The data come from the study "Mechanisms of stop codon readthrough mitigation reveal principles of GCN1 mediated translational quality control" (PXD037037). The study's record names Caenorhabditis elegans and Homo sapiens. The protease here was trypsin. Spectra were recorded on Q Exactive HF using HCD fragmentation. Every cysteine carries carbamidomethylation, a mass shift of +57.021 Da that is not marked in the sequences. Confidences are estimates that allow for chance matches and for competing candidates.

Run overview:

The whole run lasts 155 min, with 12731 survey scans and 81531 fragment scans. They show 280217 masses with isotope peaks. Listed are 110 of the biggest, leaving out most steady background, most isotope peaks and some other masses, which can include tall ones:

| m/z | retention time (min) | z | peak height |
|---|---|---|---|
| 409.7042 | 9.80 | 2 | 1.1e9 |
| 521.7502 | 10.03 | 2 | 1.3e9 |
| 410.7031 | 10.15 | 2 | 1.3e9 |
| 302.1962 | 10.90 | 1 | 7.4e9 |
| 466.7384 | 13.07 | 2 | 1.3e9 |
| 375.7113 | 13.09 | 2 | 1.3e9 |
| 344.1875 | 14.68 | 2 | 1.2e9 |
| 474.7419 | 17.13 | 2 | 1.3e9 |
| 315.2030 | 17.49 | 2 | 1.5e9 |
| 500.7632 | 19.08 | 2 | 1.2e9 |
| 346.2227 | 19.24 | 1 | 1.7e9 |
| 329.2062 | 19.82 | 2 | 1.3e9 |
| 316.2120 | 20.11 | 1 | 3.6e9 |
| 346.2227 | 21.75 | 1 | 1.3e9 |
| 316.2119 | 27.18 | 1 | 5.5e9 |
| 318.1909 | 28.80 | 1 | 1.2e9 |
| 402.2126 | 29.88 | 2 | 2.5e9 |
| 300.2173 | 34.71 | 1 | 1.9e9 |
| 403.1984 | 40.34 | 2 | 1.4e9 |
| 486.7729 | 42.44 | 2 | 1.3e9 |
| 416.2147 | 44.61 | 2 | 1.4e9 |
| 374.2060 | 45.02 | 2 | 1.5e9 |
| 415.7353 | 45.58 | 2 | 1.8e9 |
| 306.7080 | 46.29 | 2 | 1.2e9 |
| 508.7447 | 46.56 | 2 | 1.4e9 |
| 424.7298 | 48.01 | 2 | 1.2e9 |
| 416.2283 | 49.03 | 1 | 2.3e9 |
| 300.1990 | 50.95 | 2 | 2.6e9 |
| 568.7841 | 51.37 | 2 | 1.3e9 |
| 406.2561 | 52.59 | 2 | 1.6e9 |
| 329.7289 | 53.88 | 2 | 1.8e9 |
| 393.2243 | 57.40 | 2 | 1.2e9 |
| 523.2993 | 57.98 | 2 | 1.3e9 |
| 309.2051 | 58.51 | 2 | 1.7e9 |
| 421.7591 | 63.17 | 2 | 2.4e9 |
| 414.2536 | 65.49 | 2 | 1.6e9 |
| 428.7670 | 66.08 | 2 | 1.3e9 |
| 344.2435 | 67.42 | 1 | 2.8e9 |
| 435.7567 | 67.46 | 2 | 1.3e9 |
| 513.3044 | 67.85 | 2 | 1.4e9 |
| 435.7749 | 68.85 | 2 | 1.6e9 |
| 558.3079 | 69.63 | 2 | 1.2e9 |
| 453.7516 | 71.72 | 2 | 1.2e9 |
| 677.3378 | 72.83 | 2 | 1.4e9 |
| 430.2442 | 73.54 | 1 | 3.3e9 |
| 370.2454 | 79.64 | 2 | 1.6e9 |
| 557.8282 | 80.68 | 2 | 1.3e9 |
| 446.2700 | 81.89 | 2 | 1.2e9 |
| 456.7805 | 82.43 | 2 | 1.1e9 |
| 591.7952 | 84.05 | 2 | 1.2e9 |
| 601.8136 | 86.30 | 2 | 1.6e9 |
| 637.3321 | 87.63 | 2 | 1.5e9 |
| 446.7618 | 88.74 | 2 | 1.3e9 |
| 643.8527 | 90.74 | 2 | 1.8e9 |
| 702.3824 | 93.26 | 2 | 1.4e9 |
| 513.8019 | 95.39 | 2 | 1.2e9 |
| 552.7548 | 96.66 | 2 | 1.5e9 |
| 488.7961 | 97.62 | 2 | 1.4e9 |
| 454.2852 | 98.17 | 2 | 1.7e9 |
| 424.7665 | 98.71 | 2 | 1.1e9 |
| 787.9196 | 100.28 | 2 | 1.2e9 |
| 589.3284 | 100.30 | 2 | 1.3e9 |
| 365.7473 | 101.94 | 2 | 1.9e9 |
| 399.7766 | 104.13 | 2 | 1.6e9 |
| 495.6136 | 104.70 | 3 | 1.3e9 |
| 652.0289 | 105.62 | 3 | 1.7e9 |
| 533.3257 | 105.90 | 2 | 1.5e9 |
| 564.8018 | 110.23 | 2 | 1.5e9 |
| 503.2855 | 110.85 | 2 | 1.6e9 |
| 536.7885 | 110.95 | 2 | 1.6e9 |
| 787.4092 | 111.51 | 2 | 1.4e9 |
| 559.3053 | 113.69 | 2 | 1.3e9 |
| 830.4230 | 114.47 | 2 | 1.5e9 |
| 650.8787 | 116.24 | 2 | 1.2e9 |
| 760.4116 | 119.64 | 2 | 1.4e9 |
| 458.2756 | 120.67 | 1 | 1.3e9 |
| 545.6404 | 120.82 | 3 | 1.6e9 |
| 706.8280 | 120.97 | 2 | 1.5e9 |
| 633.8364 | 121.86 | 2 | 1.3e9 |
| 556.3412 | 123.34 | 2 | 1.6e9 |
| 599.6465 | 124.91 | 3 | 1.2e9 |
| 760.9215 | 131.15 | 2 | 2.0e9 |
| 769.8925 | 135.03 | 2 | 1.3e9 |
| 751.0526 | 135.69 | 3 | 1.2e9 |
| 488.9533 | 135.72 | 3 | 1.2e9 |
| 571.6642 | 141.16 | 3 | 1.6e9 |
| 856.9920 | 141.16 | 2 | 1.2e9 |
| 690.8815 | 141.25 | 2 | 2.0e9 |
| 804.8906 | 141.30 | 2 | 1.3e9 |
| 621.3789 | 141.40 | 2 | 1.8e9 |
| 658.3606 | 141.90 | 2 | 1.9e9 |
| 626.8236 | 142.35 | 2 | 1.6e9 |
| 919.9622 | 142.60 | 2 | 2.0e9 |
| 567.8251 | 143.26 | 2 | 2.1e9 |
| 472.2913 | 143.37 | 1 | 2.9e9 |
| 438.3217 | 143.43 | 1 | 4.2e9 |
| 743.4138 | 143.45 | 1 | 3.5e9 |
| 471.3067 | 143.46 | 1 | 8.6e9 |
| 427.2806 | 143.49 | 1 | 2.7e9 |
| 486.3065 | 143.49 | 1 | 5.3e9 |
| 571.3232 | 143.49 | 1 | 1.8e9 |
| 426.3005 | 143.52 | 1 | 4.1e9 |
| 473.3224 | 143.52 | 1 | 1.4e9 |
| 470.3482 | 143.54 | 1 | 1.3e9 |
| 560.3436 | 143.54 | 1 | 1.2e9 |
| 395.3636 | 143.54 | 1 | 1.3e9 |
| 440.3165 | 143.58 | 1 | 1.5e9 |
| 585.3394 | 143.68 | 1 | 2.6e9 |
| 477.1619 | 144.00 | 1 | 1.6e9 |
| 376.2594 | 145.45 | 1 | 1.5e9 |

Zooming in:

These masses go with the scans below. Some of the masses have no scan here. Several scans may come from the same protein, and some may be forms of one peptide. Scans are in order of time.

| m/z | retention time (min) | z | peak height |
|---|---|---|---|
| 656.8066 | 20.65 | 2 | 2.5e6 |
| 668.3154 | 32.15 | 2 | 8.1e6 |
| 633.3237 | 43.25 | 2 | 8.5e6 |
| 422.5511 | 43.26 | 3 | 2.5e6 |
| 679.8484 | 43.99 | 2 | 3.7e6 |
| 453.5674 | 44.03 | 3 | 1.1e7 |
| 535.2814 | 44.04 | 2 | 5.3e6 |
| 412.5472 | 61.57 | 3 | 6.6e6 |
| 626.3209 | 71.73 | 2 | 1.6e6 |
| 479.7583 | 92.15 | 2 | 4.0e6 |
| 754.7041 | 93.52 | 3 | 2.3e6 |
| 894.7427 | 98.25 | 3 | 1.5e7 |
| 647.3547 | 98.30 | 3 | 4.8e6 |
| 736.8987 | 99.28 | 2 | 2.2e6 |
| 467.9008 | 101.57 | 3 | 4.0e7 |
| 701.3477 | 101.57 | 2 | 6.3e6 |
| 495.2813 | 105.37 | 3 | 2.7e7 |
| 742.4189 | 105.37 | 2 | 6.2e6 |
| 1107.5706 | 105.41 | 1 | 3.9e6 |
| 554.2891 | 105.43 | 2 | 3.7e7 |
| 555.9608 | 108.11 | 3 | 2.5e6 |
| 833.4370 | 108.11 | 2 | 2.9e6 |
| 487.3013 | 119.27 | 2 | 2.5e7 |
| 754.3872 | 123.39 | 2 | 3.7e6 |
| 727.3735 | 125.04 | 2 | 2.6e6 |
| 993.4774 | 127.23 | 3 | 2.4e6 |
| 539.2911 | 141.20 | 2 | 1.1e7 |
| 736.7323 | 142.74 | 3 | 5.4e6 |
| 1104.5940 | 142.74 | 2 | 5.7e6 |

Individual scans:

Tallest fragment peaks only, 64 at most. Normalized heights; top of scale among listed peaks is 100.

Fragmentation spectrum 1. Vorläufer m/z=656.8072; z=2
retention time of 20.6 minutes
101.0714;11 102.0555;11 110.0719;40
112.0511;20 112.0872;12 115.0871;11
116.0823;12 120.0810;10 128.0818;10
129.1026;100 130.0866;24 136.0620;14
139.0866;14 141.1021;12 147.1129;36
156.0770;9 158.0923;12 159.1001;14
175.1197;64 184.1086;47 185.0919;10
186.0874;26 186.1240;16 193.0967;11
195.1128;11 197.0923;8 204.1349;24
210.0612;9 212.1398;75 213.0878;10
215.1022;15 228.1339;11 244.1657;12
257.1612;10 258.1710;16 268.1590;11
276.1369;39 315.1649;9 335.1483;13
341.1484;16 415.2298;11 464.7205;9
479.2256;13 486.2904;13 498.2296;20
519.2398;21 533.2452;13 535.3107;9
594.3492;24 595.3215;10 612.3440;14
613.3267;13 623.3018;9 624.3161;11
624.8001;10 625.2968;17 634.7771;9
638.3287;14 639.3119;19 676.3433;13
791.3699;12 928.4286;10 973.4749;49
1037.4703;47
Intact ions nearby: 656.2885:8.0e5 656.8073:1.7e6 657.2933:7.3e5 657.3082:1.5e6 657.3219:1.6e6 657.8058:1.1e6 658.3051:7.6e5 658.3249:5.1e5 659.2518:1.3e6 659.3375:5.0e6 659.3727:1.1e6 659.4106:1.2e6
Interpreted peaks: 147.1129 [y1+], 204.1349 [y2+], 479.2256 [y4+], 1037.4703 [y9+], 519.2398 [y9++], 276.1369 [b2+], 129.1026 [y1-H2O+], 130.0866 [y1-NH3+], 186.1240 [y2-H2O+], 315.1649 [y3-NH3+], 415.2298 [y4-CH4SO+], 973.4749 [y9-CH4SO+], 212.1398 [b2-CH4SO+], 101.0714 [imm Q], 120.0810 [imm F]
Call: M(ox)KPDQAFM(ox)QGK
Certainty: probable, 90%
Source protein: Non-specific lipid-transfer protein-like 1 (nlt-1, Q23655)

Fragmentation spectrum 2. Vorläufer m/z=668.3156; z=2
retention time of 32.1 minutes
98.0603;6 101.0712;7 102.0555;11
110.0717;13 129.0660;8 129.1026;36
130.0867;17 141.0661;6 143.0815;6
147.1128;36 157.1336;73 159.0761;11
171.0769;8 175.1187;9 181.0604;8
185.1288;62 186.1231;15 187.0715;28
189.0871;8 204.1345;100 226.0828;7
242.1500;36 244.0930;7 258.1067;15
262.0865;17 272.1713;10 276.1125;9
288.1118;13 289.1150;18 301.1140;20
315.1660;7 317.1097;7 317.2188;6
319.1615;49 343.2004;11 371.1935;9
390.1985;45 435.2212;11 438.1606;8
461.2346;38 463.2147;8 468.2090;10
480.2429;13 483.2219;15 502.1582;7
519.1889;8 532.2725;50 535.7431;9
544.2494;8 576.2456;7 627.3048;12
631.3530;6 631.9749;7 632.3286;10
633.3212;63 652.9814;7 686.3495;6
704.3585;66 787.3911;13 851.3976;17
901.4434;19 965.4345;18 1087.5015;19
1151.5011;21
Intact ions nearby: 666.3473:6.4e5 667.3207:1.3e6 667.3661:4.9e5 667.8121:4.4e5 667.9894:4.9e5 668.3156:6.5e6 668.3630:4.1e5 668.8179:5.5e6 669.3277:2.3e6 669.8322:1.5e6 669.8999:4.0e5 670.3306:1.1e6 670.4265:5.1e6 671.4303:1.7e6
Interpreted peaks: 147.1128 [y1+], 204.1345 [y2+], 319.1615 [y3+], 390.1985 [y4+], 461.2346 [y5+], 532.2725 [y6+], 633.3212 [y7+], 704.3585 [y8+], 851.3976 [y9+], 965.4345 [y10+], 483.2219 [y10++], 1151.5011 [y12+], 185.1288 [b2+], 242.1500 [b3+], 371.1935 [b4+], 129.1026 [y1-H2O+], 130.0867 [y1-NH3+], 186.1231 [y2-H2O+], 686.3495 [y8-H2O+], 787.3911 [y9-CH4SO+], 901.4434 [y10-CH4SO+], 1087.5015 [y12-CH4SO+], 468.2090 [b5-NH3+], 157.1336 [a2+], 343.2004 [a4+], 101.0712 [internal AG-CO], 129.0660 [internal AG], 143.0815 [internal AA], 159.0761 [internal GE-CO], 187.0715 [internal GE], 226.0828 [internal EN-H2O], 244.0930 [internal EN], 258.1067 [internal AGE], 262.0865 [internal NM(ox)], 301.1140 [internal GEN], 315.1660 [internal ATAA], 102.0555 [imm E]
Call: LAGENM(ox)ATAAADGK
Certainty: secure, 99%
Source protein: Pyr_redox_2 domain-containing protein (wah-1, Q9U229)

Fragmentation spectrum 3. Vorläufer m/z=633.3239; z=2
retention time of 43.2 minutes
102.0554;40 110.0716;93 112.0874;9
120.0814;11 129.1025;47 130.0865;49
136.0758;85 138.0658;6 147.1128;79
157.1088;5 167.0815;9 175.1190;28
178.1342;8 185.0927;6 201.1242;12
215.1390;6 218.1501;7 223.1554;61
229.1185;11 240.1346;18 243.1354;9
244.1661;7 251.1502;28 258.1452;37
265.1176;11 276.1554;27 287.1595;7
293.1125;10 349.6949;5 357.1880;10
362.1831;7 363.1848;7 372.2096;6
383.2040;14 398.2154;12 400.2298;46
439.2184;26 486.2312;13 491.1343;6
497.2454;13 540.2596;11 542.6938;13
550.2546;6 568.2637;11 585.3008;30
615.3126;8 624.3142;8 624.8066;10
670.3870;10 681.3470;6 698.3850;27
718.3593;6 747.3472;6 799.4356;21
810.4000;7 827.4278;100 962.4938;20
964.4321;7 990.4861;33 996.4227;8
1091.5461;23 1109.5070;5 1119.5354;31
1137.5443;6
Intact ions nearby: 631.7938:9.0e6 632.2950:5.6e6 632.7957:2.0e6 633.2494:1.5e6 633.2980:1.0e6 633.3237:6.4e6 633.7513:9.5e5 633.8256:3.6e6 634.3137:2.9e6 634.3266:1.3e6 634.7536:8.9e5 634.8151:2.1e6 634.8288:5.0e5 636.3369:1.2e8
Interpreted peaks: 147.1128 [y1+], 276.1554 [y2+], 439.2184 [y3+], 568.2637 [y4+], 681.3470 [y5+], 357.1880 [b3+], 486.2312 [b4+], 585.3008 [b5+], 698.3850 [b6+], 349.6949 [b6++], 827.4278 [b7+], 990.4861 [b8+], 1119.5354 [b9+], 129.1025 [y1-H2O+], 130.0865 [y1-NH3+], 258.1452 [y2-H2O+], 550.2546 [y4-H2O+], 810.4000 [b7-NH3+], 670.3870 [a6+], 799.4356 [a7+], 962.4938 [a8+], 624.3142 [prec-H2O++], 624.8066 [prec-NH3++], 201.1242 [internal EV-CO], 215.1390 [internal LE-CO], 229.1185 [internal EV], 243.1354 [internal LE], 265.1176 [internal EY-CO], 293.1125 [internal EY], 102.0554 [imm E], 112.0874 [imm R-NH3], 136.0758 [imm Y]
Call: RAEEVLEYEK
Certainty: secure, 99%
Source protein: peptidylprolyl isomerase (fkb-6, O45418)

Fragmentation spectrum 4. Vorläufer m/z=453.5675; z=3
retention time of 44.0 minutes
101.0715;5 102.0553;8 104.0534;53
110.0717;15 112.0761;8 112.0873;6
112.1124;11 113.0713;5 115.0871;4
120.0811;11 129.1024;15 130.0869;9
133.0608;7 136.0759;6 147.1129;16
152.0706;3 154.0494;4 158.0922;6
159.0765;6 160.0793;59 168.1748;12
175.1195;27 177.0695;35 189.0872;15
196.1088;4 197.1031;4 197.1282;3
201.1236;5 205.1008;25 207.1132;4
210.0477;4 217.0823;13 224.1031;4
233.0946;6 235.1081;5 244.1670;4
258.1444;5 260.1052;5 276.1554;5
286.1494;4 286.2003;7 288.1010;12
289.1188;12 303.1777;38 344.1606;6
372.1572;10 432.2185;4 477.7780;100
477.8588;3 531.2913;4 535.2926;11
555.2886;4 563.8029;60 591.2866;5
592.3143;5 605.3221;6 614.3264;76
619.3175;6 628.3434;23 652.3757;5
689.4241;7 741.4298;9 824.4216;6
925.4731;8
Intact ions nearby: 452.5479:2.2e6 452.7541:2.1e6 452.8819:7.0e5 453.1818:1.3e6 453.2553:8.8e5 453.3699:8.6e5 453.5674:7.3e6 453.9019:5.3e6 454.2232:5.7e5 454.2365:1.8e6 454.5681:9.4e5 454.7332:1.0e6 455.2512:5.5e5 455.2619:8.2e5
Interpreted peaks: 175.1195 [y1+], 303.1777 [y2+], 432.2185 [y3+], 531.2913 [y4+], 628.3434 [y5+], 741.4298 [y6+], 477.7780 [y8++], 535.2926 [y9++], 563.8029 [y10++], 614.3264 [y11++], 233.0946 [b2+], 158.0922 [y1-NH3+], 286.1494 [y2-NH3+], 555.2886 [y10-NH3++], 605.3221 [y11-H2O++], 205.1008 [a2+], 159.0765 [internal TG], 197.1282 [internal PV], 101.0715 [imm Q], 102.0553 [imm E], 104.0534 [imm M], 112.0873 [imm R-NH3]
Call: MTGDGRLPVEQR
Certainty: secure, 99%
Source protein: Mitochondrial 2-oxoglutarate/malate carrier protein (misc-1, P90992)

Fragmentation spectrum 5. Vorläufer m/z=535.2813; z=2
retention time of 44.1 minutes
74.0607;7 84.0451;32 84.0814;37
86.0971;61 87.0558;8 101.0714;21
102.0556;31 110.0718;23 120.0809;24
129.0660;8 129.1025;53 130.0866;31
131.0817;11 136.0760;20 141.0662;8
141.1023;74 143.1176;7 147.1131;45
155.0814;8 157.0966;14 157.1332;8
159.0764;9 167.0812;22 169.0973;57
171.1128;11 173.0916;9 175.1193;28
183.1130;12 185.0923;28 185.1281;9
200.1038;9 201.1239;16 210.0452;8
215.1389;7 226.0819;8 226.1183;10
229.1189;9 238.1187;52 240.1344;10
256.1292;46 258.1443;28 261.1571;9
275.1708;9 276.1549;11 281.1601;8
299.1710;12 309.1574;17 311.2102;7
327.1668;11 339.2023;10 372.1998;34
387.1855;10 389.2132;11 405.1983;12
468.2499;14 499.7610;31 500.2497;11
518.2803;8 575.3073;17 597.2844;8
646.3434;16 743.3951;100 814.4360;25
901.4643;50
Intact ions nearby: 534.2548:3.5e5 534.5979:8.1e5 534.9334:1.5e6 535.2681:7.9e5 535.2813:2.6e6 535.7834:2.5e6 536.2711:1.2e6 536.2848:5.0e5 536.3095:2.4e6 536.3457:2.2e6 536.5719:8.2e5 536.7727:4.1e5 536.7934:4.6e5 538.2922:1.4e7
Interpreted peaks: 147.1131 [y1+], 276.1549 [y2+], 405.1983 [y3+], 518.2803 [y4+], 575.3073 [y5+], 646.3434 [y6+], 743.3951 [y7+], 372.1998 [y7++], 814.4360 [y8+], 901.4643 [y9+], 499.7610 [y10++], 169.0973 [b2+], 256.1292 [b3+], 327.1668 [b4+], 129.1025 [y1-H2O+], 130.0866 [y1-NH3+], 258.1443 [y2-H2O+], 387.1855 [y3-H2O+], 238.1187 [b3-H2O+], 309.1574 [b4-H2O+], 141.1023 [a2+], 299.1710 [a4+], 101.0714 [internal AG-CO], 129.0660 [internal AG], 131.0817 [internal SA-CO], 141.0662 [internal SA-H2O], 143.1176 [internal GL-CO], 157.0966 [internal PS-CO], 159.0764 [internal SA], 167.0812 [internal PS-H2O], 171.1128 [internal GL], 185.0923 [internal PS], 226.1183 [internal PAG], 240.1344 [internal APA], 339.2023 [internal PAGL], 597.2844 [internal PAGLEE], 84.0451 [imm E-H2O], 84.0814 [imm K-NH3], 86.0971 [imm L/I], 102.0556 [imm E]
Call: APSAPAGLEEK
Certainty: secure, 99%
Source protein: Neuropeptide-like peptides nlp-40 (nlp-40, Q9N4D8)

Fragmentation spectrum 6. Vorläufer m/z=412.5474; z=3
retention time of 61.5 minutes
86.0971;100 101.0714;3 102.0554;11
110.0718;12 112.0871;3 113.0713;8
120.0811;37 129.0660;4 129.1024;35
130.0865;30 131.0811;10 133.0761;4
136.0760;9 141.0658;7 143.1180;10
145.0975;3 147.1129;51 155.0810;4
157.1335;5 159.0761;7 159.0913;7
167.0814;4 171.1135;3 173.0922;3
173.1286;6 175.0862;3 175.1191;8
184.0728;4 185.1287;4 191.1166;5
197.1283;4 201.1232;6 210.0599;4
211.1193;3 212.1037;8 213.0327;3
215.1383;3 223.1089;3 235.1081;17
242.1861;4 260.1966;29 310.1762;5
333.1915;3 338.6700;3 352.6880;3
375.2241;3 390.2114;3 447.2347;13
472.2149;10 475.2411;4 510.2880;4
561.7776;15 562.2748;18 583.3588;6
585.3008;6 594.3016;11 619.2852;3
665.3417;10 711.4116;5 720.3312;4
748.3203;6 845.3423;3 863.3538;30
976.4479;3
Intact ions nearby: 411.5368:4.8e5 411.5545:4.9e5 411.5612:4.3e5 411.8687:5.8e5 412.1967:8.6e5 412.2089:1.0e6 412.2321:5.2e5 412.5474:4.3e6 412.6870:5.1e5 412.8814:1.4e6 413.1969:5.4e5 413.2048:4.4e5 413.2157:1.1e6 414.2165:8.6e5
Interpreted peaks: 147.1129 [y1+], 260.1966 [y2+], 375.2241 [y3+], 561.7776 [y9++], 185.1287 [b2+], 585.3008 [b5+], 976.4479 [b8+], 129.1024 [y1-H2O+], 130.0865 [y1-NH3+], 242.1861 [y2-H2O+], 157.1335 [a2+], 472.2149 [internal ARED], 86.0971 [imm L/I], 102.0554 [imm E], 112.0871 [imm R-NH3], 120.0811 [imm F], 562.2748 [y9++ isotope]
Call: IAREDFEDLK
Certainty: probable, 90%
Source protein: Structural maintenance of chromosomes protein 4 (smc-4, Q20060)

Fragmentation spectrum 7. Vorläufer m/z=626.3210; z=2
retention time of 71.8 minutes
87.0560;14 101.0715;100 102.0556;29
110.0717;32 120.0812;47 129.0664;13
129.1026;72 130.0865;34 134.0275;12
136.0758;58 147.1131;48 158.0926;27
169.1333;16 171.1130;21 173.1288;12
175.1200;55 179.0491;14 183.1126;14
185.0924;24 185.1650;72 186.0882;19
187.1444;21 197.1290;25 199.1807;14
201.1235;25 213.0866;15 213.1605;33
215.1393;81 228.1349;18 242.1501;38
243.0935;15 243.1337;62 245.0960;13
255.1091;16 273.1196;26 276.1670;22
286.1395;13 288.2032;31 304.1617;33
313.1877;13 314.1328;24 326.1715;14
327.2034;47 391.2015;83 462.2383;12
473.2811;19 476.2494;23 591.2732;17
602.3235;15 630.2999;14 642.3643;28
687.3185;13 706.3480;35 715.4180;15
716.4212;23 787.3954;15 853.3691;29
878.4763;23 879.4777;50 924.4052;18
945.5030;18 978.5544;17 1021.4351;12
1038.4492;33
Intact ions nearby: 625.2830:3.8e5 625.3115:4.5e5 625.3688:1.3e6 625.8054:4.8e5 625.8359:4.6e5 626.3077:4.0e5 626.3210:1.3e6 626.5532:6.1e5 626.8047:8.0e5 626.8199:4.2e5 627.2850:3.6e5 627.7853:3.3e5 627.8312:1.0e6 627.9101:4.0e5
Interpreted peaks: 147.1131 [y1+], 391.2015 [y3+], 462.2383 [y4+], 243.1337 [b2+], 129.1026 [y1-H2O+], 130.0865 [y1-NH3+], 327.2034 [y3-CH4SO+], 642.3643 [y6-CH4SO+], 945.5030 [y9-CH4SO+], 326.1715 [b3-H2O+], 215.1393 [a2+], 102.0556 [imm E], 120.0812 [imm F]
Call: IETTTPFAPM(ox)K
Certainty: secure, 99%
Source protein: CYtochrome P450 family (cyp-34a8, O44658)

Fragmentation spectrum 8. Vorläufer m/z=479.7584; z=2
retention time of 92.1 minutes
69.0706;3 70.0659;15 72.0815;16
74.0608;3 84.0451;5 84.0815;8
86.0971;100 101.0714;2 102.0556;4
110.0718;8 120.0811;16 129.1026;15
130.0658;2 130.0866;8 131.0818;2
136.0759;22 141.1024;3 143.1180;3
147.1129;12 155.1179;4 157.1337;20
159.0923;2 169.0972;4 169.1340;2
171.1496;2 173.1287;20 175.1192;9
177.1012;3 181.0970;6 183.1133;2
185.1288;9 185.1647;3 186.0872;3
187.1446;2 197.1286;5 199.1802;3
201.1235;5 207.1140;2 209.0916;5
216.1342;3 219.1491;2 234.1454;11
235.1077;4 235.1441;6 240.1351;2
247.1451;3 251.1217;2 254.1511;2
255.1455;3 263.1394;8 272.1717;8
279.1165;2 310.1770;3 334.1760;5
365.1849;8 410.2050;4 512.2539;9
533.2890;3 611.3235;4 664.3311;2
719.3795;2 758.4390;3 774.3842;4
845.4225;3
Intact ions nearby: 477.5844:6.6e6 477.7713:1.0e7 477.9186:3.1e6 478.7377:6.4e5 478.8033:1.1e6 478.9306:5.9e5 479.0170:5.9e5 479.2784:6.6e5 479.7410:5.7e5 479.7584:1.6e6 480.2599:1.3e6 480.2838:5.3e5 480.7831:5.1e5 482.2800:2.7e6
Interpreted peaks: 147.1129 [y1+], 234.1454 [y2+], 365.1849 [y3+], 512.2539 [y4+], 611.3235 [y5+], 774.3842 [y6+], 845.4225 [y7+], 185.1288 [b2+], 129.1026 [y1-H2O+], 130.0866 [y1-NH3+], 216.1342 [y2-H2O+], 157.1337 [a2+], 207.1140 [internal AY-CO], 219.1491 [internal VF-CO], 235.1077 [internal AY], 235.1441 [internal YV-CO], 247.1451 [internal VF], 251.1217 [internal FM-CO], 263.1394 [internal YV], 279.1165 [internal FM], 334.1760 [internal AYV], 410.2050 [internal YVF], 72.0815 [imm V], 84.0815 [imm K-NH3], 86.0971 [imm L/I], 120.0811 [imm F], 136.0759 [imm Y]
Call: IAYVFMSK
Certainty: secure, 99%
Source protein: Large ribosomal subunit protein uL23m (mrpl-23, Q9GYS9)

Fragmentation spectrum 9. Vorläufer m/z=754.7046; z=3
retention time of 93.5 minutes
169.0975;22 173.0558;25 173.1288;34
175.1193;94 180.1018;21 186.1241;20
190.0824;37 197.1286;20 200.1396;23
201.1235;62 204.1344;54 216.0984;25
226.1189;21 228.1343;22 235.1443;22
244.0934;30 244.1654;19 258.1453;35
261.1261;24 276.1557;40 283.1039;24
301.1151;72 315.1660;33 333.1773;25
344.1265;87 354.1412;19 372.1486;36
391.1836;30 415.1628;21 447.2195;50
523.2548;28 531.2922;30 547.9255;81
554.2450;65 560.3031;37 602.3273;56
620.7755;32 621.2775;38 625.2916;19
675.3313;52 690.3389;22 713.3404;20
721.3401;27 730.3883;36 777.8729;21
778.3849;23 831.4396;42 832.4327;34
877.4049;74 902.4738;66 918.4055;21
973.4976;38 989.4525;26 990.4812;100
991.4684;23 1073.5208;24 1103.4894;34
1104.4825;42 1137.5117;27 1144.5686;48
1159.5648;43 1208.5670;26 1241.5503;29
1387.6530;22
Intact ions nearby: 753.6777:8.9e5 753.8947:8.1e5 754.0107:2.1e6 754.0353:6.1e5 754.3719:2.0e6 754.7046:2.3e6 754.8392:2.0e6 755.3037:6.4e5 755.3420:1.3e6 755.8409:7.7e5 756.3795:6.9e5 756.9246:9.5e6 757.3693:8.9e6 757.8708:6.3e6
Interpreted peaks: 175.1193 [y1+], 531.2922 [y4+], 602.3273 [y5+], 730.3883 [y6+], 831.4396 [y7+], 902.4738 [y8+], 973.4976 [y9+], 1159.5648 [y11+], 1387.6530 [y13+], 169.0975 [b2-H2O+]
Call: VSSPSTVSQPMDAAATQAQLDR picked at isotope +2
Certainty: probable, 90%
Source protein: Dynein light intermediate chain (dli-1, G5ED34)

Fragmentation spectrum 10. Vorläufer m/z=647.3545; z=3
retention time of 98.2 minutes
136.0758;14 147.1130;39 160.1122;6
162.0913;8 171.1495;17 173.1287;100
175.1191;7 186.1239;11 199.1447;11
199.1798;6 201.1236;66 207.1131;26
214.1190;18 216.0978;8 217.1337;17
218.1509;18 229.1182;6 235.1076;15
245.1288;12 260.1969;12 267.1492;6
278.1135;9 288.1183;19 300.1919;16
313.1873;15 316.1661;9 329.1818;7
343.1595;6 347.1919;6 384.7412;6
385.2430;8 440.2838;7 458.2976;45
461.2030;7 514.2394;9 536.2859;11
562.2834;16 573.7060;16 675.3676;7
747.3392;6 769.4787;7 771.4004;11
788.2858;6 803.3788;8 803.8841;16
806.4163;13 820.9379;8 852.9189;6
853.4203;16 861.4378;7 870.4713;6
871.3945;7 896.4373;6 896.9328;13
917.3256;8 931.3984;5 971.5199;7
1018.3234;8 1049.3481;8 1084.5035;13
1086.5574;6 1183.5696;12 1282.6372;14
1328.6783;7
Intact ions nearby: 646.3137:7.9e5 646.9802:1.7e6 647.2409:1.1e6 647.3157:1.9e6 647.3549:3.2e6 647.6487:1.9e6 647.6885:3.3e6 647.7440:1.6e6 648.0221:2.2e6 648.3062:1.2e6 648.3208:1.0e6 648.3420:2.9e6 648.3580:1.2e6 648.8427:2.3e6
Interpreted peaks: 147.1130 [y1+], 260.1969 [y2+], 458.2976 [y4+], 971.5199 [y9+], 1086.5574 [y10+], 1328.6783 [y12+], 771.4004 [y14++], 820.9379 [y15++], 870.4713 [y16++], 201.1236 [b2+], 300.1919 [b3+], 440.2838 [y4-H2O+], 675.3676 [b13-H2O++], 173.1287 [a2+], 313.1873 [internal VVN], 343.1595 [internal NVE]
Call: TVVVNVELDGNRADPTIK
Certainty: secure, 99%
Source protein: ANK_REP_REGION domain-containing protein (CELE_T07C4.3, A0A8S4SL88)

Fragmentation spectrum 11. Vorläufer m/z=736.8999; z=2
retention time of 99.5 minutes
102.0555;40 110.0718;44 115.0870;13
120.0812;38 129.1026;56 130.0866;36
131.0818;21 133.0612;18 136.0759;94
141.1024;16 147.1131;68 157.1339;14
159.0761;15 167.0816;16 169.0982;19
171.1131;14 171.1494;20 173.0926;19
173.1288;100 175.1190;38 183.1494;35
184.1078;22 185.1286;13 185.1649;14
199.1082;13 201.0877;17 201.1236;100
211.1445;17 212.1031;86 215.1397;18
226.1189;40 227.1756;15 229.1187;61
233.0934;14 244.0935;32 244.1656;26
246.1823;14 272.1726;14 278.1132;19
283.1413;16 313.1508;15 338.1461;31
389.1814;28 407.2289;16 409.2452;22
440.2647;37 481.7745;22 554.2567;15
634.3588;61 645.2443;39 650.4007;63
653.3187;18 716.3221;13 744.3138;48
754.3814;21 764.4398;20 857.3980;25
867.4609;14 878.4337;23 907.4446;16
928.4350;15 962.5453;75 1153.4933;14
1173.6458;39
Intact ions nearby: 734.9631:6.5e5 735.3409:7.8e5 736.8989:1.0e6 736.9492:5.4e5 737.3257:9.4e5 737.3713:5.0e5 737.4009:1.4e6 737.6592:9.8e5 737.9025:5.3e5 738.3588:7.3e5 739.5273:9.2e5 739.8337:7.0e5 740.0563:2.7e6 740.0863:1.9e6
Interpreted peaks: 175.1190 [y1+], 272.1726 [y2+], 440.2647 [y4+], 650.4007 [y6+], 764.4398 [y7+], 962.5453 [y9+], 481.7745 [y9++], 1173.6458 [y11+], 229.1187 [b2+], 201.1236 [a2+], 283.1413 [internal APN], 313.1508 [internal NPT]
Call: DLAPNPTNPLPAPR
Certainty: secure, 99%
Source protein: Structural maintenance of chromosomes protein 4 (smc-4, Q20060)

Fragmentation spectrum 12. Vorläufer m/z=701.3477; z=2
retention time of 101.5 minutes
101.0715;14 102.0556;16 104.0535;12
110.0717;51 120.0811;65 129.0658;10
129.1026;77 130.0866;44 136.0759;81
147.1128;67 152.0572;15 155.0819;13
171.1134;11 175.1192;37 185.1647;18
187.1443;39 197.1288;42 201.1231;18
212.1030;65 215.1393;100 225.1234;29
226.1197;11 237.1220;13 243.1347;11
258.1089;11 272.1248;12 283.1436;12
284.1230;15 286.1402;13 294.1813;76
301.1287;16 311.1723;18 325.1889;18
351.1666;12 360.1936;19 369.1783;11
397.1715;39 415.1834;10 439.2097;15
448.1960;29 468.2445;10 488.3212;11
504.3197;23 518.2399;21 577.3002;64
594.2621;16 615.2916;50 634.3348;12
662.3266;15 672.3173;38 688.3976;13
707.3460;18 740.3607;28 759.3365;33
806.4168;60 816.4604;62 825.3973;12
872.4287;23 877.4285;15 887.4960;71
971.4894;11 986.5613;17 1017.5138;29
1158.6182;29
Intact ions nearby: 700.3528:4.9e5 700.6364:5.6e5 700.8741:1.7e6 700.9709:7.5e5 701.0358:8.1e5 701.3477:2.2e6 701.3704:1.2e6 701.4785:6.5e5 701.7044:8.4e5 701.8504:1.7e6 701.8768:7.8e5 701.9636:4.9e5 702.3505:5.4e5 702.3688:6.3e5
Interpreted peaks: 147.1128 [y1+], 294.1813 [y2+], 577.3002 [y5+], 740.3607 [y6+], 877.4285 [y7+], 439.2097 [y7++], 215.1393 [b2+], 662.3266 [b5+], 825.3973 [b6+], 129.1026 [y1-H2O+], 130.0866 [y1-NH3+], 197.1288 [b2-H2O+], 360.1936 [b3-H2O+], 187.1443 [a2+], 634.3348 [a5+], 284.1230 [internal PAD], 448.1960 [internal YFH], 110.0717 [imm H], 120.0811 [imm F], 136.0759 [imm Y]
Call: ITYFHYPADFK
Certainty: secure, 99%
Source protein: Pyr_redox_2 domain-containing protein (wah-1, Q9U229)
Probable second peptide in the scan: VIGHEGNVPNIVLSGPPGCGK/3 at m/z 701.04, with 518.2399 [y5+], 615.2916 [y6+], 672.3173 [y7+], 707.3460 [b7+], 806.4168 [b8+], 872.4287 [y9+], 1017.5138 [b10+]

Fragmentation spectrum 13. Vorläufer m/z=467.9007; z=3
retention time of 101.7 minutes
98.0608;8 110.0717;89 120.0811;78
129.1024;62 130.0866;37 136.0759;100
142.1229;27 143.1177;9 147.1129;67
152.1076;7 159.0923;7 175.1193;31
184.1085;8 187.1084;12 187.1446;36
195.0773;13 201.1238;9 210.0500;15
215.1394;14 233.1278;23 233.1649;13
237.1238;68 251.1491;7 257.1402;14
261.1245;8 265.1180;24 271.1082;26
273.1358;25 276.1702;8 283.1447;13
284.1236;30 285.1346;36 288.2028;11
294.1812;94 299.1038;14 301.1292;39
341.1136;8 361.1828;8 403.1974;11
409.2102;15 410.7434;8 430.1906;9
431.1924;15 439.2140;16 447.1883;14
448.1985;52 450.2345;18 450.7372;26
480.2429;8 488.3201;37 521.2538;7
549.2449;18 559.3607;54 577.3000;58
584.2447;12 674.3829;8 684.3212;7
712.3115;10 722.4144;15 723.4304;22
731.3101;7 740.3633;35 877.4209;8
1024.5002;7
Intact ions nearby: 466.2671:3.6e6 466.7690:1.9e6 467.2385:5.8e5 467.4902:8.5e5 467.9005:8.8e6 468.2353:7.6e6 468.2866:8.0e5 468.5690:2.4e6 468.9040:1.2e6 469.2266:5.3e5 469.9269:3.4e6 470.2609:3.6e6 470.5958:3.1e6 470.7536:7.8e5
The same neutral mass as scan 12, at another charge and at about the same time. Recurring here: scan 12's b2+, y1+, y2+, y5+, y6+, y7+ and y7++.
Interpreted peaks: 147.1129 [y1+], 294.1812 [y2+], 409.2102 [y3+], 480.2429 [y4+], 577.3000 [y5+], 740.3633 [y6+], 877.4209 [y7+], 439.2140 [y7++], 215.1394 [b2+], 129.1024 [y1-H2O+], 130.0866 [y1-NH3+], 276.1702 [y2-H2O+], 187.1446 [a2+], 233.1278 [internal YP-CO], 237.1238 [internal TY-CO], 257.1402 [internal FH-CO], 261.1245 [internal YP], 265.1180 [internal TY], 273.1358 [internal HY-CO], 284.1236 [internal PAD], 285.1346 [internal FH], 301.1292 [internal HY], 431.1924 [internal PADF], 447.1883 [internal YPAD], 448.1985 [internal YFH], 549.2449 [internal TYFH], 110.0717 [imm H], 120.0811 [imm F], 136.0759 [imm Y]
Call: ITYFHYPADFK
Certainty: secure, 99%
Source protein: Pyr_redox_2 domain-containing protein (wah-1, Q9U229)

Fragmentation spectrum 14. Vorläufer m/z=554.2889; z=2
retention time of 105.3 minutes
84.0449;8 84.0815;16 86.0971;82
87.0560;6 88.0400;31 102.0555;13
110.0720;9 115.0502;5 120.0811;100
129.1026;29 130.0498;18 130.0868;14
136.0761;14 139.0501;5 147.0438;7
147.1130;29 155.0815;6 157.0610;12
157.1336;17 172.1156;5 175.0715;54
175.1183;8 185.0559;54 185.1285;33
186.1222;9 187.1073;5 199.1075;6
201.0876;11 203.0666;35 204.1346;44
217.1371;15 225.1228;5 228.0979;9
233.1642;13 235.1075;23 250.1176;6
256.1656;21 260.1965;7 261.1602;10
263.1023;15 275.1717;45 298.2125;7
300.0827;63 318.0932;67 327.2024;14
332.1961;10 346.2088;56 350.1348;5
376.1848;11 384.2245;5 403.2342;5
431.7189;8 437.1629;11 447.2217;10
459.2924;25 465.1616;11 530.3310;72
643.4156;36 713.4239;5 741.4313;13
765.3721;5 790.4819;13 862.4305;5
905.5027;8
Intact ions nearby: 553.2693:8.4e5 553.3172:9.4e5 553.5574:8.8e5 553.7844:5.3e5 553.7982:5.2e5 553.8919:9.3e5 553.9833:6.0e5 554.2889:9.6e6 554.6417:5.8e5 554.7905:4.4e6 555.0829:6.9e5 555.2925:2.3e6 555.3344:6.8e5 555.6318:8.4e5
Interpreted peaks: 147.1130 [y1+], 204.1346 [y2+], 275.1717 [y3+], 346.2088 [y4+], 459.2924 [y5+], 530.3310 [y6+], 643.4156 [y7+], 790.4819 [y8+], 905.5027 [y9+], 203.0666 [b2+], 318.0932 [b3+], 465.1616 [b4+], 129.1026 [y1-H2O+], 130.0868 [y1-NH3+], 186.1222 [y2-H2O+], 187.1073 [y2-NH3+], 185.0559 [b2-H2O+], 300.0827 [b3-H2O+], 88.0400 [a1+], 175.0715 [a2+], 157.1336 [internal IA-CO], 185.1285 [internal IA], 233.1642 [internal FI-CO], 235.1075 [internal DF-CO], 256.1656 [internal AIA], 261.1602 [internal FI], 263.1023 [internal DF], 298.2125 [internal IAI], 327.2024 [internal AIAA], 332.1961 [internal FIA], 350.1348 [internal SDF], 376.1848 [internal DFI], 447.2217 [internal DFIA], 84.0815 [imm K-NH3], 86.0971 [imm L/I], 120.0811 [imm F]
Call: DSDFIAIAAGK
Certainty: secure, 99%
Source protein: Non-specific lipid-transfer protein-like 1 (nlt-1, Q23655)

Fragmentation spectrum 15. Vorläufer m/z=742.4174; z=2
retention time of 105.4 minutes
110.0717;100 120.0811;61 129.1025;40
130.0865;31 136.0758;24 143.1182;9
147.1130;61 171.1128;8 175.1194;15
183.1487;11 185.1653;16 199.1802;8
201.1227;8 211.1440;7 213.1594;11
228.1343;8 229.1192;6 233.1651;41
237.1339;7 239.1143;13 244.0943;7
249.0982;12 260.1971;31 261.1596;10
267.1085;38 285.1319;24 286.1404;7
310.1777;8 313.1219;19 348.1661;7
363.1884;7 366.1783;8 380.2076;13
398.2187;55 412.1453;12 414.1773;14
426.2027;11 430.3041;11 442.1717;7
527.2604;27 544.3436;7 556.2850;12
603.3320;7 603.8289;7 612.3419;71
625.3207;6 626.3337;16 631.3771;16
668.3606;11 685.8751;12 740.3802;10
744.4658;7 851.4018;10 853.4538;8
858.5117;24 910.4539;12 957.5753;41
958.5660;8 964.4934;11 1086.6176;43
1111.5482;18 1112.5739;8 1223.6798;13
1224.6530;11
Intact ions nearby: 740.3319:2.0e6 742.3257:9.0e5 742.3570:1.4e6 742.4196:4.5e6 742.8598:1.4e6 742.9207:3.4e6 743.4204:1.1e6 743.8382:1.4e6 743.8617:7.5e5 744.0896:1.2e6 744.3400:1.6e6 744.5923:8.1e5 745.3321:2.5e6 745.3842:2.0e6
Interpreted peaks: 147.1130 [y1+], 260.1971 [y2+], 430.3041 [y4+], 544.3436 [y5+], 631.3771 [y6+], 744.4658 [y7+], 858.5117 [y8+], 957.5753 [y9+], 1086.6176 [y10+], 1223.6798 [y11+], 612.3419 [y11++], 685.8751 [y12++], 261.1596 [b2+], 398.2187 [b3+], 527.2604 [b4+], 626.3337 [b5+], 740.3802 [b6+], 853.4538 [b7+], 1111.5482 [b10+], 556.2850 [b10++], 1224.6530 [b11+], 129.1025 [y1-H2O+], 130.0865 [y1-NH3+], 603.3320 [y11-H2O++], 380.2076 [b3-H2O+], 603.8289 [b11-H2O++], 233.1651 [a2+], 143.1182 [internal GL-CO], 171.1128 [internal GL], 201.1227 [internal LS], 228.1343 [internal NL], 229.1192 [internal EV], 239.1143 [internal HE-CO], 249.0982 [internal HE-H2O], 267.1085 [internal HE], 348.1661 [internal HEV-H2O], 366.1783 [internal HEV], 414.1773 [internal FHE], 110.0717 [imm H], 120.0811 [imm F]
Call: IFHEVNLSNGLIK
Certainty: secure, 99%
Source protein: WD_REPEATS_REGION domain-containing protein (CELE_K05C4.5, Q9XUU8)

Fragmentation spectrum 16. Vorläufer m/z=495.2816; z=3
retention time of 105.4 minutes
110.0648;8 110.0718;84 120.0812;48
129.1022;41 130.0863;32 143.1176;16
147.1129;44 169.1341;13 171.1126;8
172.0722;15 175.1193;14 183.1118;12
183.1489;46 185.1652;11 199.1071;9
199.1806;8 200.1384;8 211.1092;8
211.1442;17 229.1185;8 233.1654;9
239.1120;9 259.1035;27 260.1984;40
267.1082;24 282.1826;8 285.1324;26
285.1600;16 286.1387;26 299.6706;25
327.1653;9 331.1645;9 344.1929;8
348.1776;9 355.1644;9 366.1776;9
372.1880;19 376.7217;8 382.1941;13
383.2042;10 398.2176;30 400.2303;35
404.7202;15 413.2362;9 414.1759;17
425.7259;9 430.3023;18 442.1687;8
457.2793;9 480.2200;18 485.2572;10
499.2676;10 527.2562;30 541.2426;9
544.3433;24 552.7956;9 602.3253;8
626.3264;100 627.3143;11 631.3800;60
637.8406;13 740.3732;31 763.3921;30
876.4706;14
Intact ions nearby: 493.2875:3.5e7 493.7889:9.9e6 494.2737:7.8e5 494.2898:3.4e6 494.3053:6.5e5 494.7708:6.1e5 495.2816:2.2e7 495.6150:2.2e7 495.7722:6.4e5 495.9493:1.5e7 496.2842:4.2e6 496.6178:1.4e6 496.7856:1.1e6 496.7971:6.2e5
Same neutral mass as scan 15, in a different charge state and at about the same time. The peaks in common include that scan's b4+, b5+, b6+, y1+, y2+, y4+, y5+ and y6+.
Interpreted peaks: 147.1129 [y1+], 260.1984 [y2+], 430.3023 [y4+], 544.3433 [y5+], 631.3800 [y6+], 398.2176 [b3+], 527.2562 [b4+], 626.3264 [b5+], 740.3732 [b6+], 129.1022 [y1-H2O+], 130.0863 [y1-NH3+], 233.1654 [a2+], 499.2676 [a4+], 143.1176 [internal GL-CO], 171.1126 [internal GL], 172.0722 [internal NG], 211.1092 [internal EV-H2O], 229.1185 [internal EV], 239.1120 [internal HE-CO], 259.1035 [internal SNG], 267.1082 [internal HE], 285.1324 [internal FH], 366.1776 [internal HEV], 372.1880 [internal LSNG], 414.1759 [internal FHE], 480.2200 [internal HEVN], 110.0718 [imm H], 120.0812 [imm F]
Call: IFHEVNLSNGLIK
Certainty: secure, 99%
Source protein: WD_REPEATS_REGION domain-containing protein (CELE_K05C4.5, Q9XUU8)

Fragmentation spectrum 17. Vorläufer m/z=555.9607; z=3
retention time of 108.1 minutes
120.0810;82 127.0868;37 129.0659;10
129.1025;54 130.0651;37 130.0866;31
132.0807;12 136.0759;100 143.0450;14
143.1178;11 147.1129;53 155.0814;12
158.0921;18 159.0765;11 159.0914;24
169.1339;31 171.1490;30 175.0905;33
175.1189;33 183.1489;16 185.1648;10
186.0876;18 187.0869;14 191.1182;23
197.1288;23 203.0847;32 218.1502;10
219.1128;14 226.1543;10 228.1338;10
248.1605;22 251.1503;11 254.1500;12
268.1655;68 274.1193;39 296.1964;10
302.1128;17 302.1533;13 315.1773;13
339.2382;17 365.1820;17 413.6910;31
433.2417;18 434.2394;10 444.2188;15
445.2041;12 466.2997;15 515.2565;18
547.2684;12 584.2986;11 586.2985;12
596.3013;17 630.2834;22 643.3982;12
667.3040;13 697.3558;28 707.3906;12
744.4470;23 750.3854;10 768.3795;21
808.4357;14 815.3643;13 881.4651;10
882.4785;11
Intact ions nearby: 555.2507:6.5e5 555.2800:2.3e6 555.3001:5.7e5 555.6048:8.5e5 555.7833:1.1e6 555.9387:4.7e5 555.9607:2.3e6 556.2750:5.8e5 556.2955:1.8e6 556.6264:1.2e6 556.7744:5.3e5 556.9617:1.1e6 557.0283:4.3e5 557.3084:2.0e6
Interpreted peaks: 147.1129 [y1+], 218.1502 [y2+], 433.2417 [y4+], 596.3013 [y5+], 697.3558 [y6+], 768.3795 [y7+], 881.4651 [y8+], 203.0847 [b2+], 302.1533 [b3+], 515.2565 [b5+], 586.2985 [b6+], 129.1025 [y1-H2O+], 130.0866 [y1-NH3+], 750.3854 [y7-H2O+], 175.0905 [a2+], 136.0759 [imm Y]
Call: AMVVNAAQLATYSQAK
Certainty: secure, 99%
Source protein: Mitochondrial 2-oxoglutarate/malate carrier protein (misc-1, P90992)

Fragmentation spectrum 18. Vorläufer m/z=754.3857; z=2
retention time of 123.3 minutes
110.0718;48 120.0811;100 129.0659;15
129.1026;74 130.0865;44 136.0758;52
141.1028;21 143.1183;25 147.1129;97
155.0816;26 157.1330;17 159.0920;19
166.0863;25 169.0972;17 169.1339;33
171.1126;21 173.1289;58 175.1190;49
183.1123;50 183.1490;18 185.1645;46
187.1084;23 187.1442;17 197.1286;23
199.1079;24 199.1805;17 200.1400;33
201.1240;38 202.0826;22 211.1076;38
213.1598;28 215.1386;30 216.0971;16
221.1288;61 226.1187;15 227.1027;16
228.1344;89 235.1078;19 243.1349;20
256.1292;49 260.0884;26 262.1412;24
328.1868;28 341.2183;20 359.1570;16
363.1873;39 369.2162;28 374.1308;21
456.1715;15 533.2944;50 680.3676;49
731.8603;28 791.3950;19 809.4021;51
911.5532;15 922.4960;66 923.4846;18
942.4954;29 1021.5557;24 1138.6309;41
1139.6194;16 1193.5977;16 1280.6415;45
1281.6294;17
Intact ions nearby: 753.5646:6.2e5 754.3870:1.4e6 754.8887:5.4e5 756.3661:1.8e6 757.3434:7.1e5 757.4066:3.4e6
Interpreted peaks: 147.1129 [y1+], 262.1412 [y2+], 363.1873 [y3+], 533.2944 [y5+], 680.3676 [y6+], 809.4021 [y7+], 922.4960 [y8+], 1021.5557 [y9+], 1193.5977 [y11+], 1280.6415 [y12+], 228.1344 [b2+], 129.1026 [y1-H2O+], 130.0865 [y1-NH3+], 791.3950 [y7-H2O+], 211.1076 [b2-NH3+], 200.1400 [a2+], 260.0884 [internal SGD], 328.1868 [internal DVI], 359.1570 [internal SGDV], 374.1308 [internal NSGD], 120.0811 [imm F]
Call: INSGDVIEFGLTDK
Certainty: secure, 99%
Source protein: Oxaloacetate tautomerase fahd-1, mitochondrial (fahd-1, P34673)

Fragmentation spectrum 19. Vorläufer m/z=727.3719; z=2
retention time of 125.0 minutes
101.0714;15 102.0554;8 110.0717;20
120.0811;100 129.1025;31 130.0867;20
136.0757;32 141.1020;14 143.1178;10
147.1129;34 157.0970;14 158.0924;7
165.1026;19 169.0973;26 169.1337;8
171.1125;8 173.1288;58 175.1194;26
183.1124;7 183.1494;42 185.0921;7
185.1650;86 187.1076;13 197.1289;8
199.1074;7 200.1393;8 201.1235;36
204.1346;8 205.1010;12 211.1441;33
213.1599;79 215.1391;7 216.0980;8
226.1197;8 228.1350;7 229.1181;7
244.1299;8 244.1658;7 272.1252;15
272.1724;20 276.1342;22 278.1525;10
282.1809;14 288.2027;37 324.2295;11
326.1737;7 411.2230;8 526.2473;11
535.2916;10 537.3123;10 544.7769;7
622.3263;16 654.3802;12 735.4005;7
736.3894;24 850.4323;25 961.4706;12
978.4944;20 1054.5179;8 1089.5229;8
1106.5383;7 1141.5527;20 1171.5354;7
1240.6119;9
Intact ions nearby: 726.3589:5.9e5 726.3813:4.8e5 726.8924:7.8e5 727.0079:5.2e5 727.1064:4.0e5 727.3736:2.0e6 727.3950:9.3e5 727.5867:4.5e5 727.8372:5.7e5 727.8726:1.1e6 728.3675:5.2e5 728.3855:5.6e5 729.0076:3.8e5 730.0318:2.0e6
Interpreted peaks: 147.1129 [y1+], 278.1525 [y2+], 535.2916 [y5+], 622.3263 [y6+], 735.4005 [y7+], 850.4323 [y8+], 978.4944 [y9+], 1106.5383 [y10+], 201.1235 [b2+], 129.1025 [y1-H2O+], 130.0867 [y1-NH3+], 961.4706 [y9-NH3+], 1089.5229 [y10-NH3+], 544.7769 [y10-H2O++], 183.1124 [b2-H2O+], 173.1288 [a2+], 101.0714 [imm Q], 120.0811 [imm F]
Call: SIFQQDLSGSLMK
Certainty: secure, 99%
Source protein: TLDc domain-containing protein (CELE_Y39A3CL.4, A0A8S4QCF9)

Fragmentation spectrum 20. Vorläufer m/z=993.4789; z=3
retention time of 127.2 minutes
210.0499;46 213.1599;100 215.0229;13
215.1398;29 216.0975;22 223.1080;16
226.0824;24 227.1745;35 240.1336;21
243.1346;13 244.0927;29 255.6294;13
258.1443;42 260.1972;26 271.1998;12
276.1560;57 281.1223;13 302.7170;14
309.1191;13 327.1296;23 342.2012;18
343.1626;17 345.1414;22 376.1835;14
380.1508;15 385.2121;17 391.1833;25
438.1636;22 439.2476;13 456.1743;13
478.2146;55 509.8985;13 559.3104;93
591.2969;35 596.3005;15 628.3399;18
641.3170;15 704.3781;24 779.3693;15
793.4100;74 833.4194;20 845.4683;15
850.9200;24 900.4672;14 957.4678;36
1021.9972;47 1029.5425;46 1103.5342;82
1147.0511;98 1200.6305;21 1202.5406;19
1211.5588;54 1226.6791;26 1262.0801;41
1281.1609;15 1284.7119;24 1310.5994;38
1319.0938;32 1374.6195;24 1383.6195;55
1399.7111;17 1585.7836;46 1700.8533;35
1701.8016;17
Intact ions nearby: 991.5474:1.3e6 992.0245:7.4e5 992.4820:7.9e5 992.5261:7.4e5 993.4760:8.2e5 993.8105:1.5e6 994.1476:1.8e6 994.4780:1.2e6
Interpreted peaks: 276.1560 [y2+], 391.1833 [y3+], 478.2146 [y4+], 591.2969 [y5+], 704.3781 [y6+], 833.4194 [y7+], 1029.5425 [y9+], 1284.7119 [y11+], 1585.7836 [y14+], 793.4100 [y14++], 1700.8533 [y15+], 850.9200 [y15++], 900.4672 [y16++], 957.4678 [y17++], 1021.9972 [y18++], 1103.5342 [y19++], 1147.0511 [y20++], 1211.5588 [y21++], 1262.0801 [y22++], 1319.0938 [y23++], 1383.6195 [y24++], 213.1599 [b2+], 342.2012 [b3+], 258.1443 [y2-H2O+], 1202.5406 [y21-H2O++], 1310.5994 [y23-NH3++], 1374.6195 [y24-H2O++], 215.1398 [internal LE-CO], 216.0975 [internal NT], 226.0824 [internal EN-H2O], 227.1745 [internal LL], 243.1346 [internal LE], 244.0927 [internal EN], 327.1296 [internal ENT-H2O], 343.1626 [internal ENV], 345.1414 [internal ENT]
Call: VLENTESYENVDGEDRVPVELLSDEK
Certainty: secure, 99%
Source protein: Structural maintenance of chromosomes protein 4 (smc-4, Q20060)

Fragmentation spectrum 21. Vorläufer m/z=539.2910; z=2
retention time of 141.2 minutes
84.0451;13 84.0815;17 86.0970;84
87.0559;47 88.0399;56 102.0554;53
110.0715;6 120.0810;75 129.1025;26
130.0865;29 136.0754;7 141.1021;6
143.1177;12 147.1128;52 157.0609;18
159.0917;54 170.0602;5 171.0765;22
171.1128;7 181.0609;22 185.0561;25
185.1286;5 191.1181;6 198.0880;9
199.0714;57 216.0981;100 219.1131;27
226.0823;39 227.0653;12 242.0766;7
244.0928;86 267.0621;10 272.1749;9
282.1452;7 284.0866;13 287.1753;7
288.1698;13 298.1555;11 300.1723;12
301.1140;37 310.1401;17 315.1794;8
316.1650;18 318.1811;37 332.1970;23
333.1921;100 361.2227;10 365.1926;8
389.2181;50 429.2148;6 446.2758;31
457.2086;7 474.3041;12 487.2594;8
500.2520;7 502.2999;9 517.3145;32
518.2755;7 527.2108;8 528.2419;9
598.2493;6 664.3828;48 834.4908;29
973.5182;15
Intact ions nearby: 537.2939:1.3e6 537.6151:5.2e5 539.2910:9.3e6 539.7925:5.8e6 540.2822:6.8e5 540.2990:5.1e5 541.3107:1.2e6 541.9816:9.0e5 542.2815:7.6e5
Interpreted peaks: 147.1128 [y1+], 333.1921 [y2+], 446.2758 [y3+], 517.3145 [y4+], 664.3828 [y5+], 834.4908 [y7+], 244.0928 [b2+], 301.1140 [b3+], 129.1025 [y1-H2O+], 130.0865 [y1-NH3+], 315.1794 [y2-H2O+], 316.1650 [y2-NH3+], 226.0823 [b2-H2O+], 227.0653 [b2-NH3+], 284.0866 [b3-NH3+], 87.0559 [a1+], 216.0981 [a2+], 143.1177 [internal GI-CO], 171.1128 [internal GI], 185.1286 [internal AL], 191.1181 [internal FA-CO], 219.1131 [internal FA], 272.1749 [internal LW-CO], 300.1723 [internal LW], 318.1811 [internal GIF], 332.1970 [internal IFA], 389.2181 [internal GIFA], 518.2755 [internal FALW], 84.0451 [imm E-H2O], 84.0815 [imm K-NH3], 86.0970 [imm L/I], 102.0554 [imm E], 120.0810 [imm F], 159.0917 [imm W]
Call: NEGIFALWK
Certainty: secure, 99%
Source protein: Mitochondrial 2-oxoglutarate/malate carrier protein (misc-1, P90992)

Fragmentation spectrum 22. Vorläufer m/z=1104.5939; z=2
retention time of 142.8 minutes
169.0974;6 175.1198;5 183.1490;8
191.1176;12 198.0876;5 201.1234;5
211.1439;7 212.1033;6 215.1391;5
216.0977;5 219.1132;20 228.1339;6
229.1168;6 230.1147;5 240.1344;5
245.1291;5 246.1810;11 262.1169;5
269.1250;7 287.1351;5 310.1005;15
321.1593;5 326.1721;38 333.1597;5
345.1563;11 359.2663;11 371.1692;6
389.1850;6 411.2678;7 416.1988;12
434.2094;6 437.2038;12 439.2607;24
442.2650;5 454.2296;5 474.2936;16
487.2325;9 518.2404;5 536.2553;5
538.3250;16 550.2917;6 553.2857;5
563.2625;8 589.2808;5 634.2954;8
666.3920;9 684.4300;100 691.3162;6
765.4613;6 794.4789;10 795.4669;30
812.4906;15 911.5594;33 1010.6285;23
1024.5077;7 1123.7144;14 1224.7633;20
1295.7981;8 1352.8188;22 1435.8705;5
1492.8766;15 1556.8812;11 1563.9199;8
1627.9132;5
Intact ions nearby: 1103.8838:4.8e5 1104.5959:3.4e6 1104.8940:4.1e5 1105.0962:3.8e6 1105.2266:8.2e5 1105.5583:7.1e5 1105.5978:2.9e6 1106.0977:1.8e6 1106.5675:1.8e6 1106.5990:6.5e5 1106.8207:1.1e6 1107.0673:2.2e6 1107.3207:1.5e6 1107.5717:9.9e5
Interpreted peaks: 246.1810 [y2+], 359.2663 [y3+], 474.2936 [y4+], 684.4300 [y6+], 812.4906 [y7+], 911.5594 [y8+], 1010.6285 [y9+], 1123.7144 [y10+], 1224.7633 [y11+], 1295.7981 [y12+], 1352.8188 [y13+], 1556.8812 [y15+], 1627.9132 [y16+], 219.1132 [b2+], 794.4789 [y7-H2O+], 795.4669 [y7-NH3+], 1492.8766 [y15-CH4SO+], 1563.9199 [y16-CH4SO+], 563.2625 [b6-H2O+], 634.2954 [b7-H2O+], 691.3162 [b8-H2O+], 191.1176 [a2+], 183.1490 [internal PL-CO], 198.0876 [internal GGT-H2O], 201.1234 [internal LD-CO], 211.1439 [internal PL], 212.1033 [internal GTA-H2O], 215.1391 [internal TL], 216.0977 [internal GGT], 228.1339 [internal VQ], 229.1168 [internal LD], 230.1147 [internal GTA], 262.1169 [internal FGG], 287.1351 [internal GGTA], 326.1721 [internal PLD], 333.1597 [internal AFGG], 454.2296 [internal QPLD], 538.3250 [internal PLDLV]
Call: FAFGGTAGM(ox)GATLVVQPLDLVK
Certainty: secure, 99%
Source protein: Mitochondrial 2-oxoglutarate/malate carrier protein (misc-1, P90992)

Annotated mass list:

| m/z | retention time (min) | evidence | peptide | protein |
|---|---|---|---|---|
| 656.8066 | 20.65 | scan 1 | M(ox)KPDQAFM(ox)QGK | nlt-1 |
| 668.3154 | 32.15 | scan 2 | LAGENM(ox)ATAAADGK | wah-1 |
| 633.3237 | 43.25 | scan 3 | RAEEVLEYEK | fkb-6 |
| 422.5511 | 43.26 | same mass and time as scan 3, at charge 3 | RAEEVLEYEK | fkb-6 |
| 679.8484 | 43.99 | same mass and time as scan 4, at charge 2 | MTGDGRLPVEQR | misc-1 |
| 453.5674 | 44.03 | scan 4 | MTGDGRLPVEQR | misc-1 |
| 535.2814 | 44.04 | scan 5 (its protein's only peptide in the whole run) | APSAPAGLEEK | nlp-40 (rests on one peptide) |
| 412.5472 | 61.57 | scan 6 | IAREDFEDLK | smc-4 |
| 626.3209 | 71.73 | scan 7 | IETTTPFAPM(ox)K | cyp-34a8 |
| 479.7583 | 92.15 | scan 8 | IAYVFMSK | mrpl-23 |
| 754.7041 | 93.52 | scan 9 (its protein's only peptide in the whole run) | VSSPSTVSQPMDAAATQAQLDR picked at isotope +2 | dli-1 (rests on one peptide) |
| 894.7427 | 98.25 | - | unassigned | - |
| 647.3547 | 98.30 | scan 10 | TVVVNVELDGNRADPTIK | ANK_REP_REGION domain-containing protein (A0A8S4SL88) |
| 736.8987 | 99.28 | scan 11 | DLAPNPTNPLPAPR | smc-4 |
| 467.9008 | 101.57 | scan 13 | ITYFHYPADFK | wah-1 |
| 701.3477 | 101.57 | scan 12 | ITYFHYPADFK | wah-1 |
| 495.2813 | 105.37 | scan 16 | IFHEVNLSNGLIK | WD_REPEATS_REGION domain-containing protein (Q9XUU8) |
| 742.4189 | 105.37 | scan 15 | IFHEVNLSNGLIK | WD_REPEATS_REGION domain-containing protein (Q9XUU8) |
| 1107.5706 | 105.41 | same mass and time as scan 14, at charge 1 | DSDFIAIAAGK | nlt-1 |
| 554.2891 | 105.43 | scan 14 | DSDFIAIAAGK | nlt-1 |
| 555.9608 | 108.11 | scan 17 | AMVVNAAQLATYSQAK | misc-1 |
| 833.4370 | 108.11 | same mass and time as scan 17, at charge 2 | AMVVNAAQLATYSQAK | misc-1 |
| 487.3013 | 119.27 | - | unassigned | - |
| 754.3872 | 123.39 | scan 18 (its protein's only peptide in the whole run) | INSGDVIEFGLTDK | fahd-1 (rests on one peptide) |
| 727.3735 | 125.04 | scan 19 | SIFQQDLSGSLMK | TLDc domain-containing protein (A0A8S4QCF9) |
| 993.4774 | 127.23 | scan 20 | VLENTESYENVDGEDRVPVELLSDEK | smc-4 |
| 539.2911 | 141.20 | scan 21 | NEGIFALWK | misc-1 |
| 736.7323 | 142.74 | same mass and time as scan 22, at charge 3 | FAFGGTAGM(ox)GATLVVQPLDLVK | misc-1 |
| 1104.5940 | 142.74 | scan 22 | FAFGGTAGM(ox)GATLVVQPLDLVK | misc-1 |

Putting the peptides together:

- Scans 1 and 14: 2 peptides of Non-specific lipid-transfer protein-like 1 (nlt-1, Q23655). These scans cover residues 71-92 of its 118 residues.
- Scans 2, 12 and 13: 2 peptides of Pyr_redox_2 domain-containing protein (wah-1, Q9U229). These scans cover residues 389-399 and 573-586 of its 700 residues.
- Scans 4, 17, 21 and 22: 4 peptides of Mitochondrial 2-oxoglutarate/malate carrier protein (misc-1, P90992). These scans cover residues 13-34, 133-144, 177-192 and 258-266 of its 306 residues.
- Scans 6, 11 and 20: 3 peptides of Structural maintenance of chromosomes protein 4 (smc-4, Q20060). These scans cover residues 507-516, 687-700 and 1120-1145 of its 1549 residues.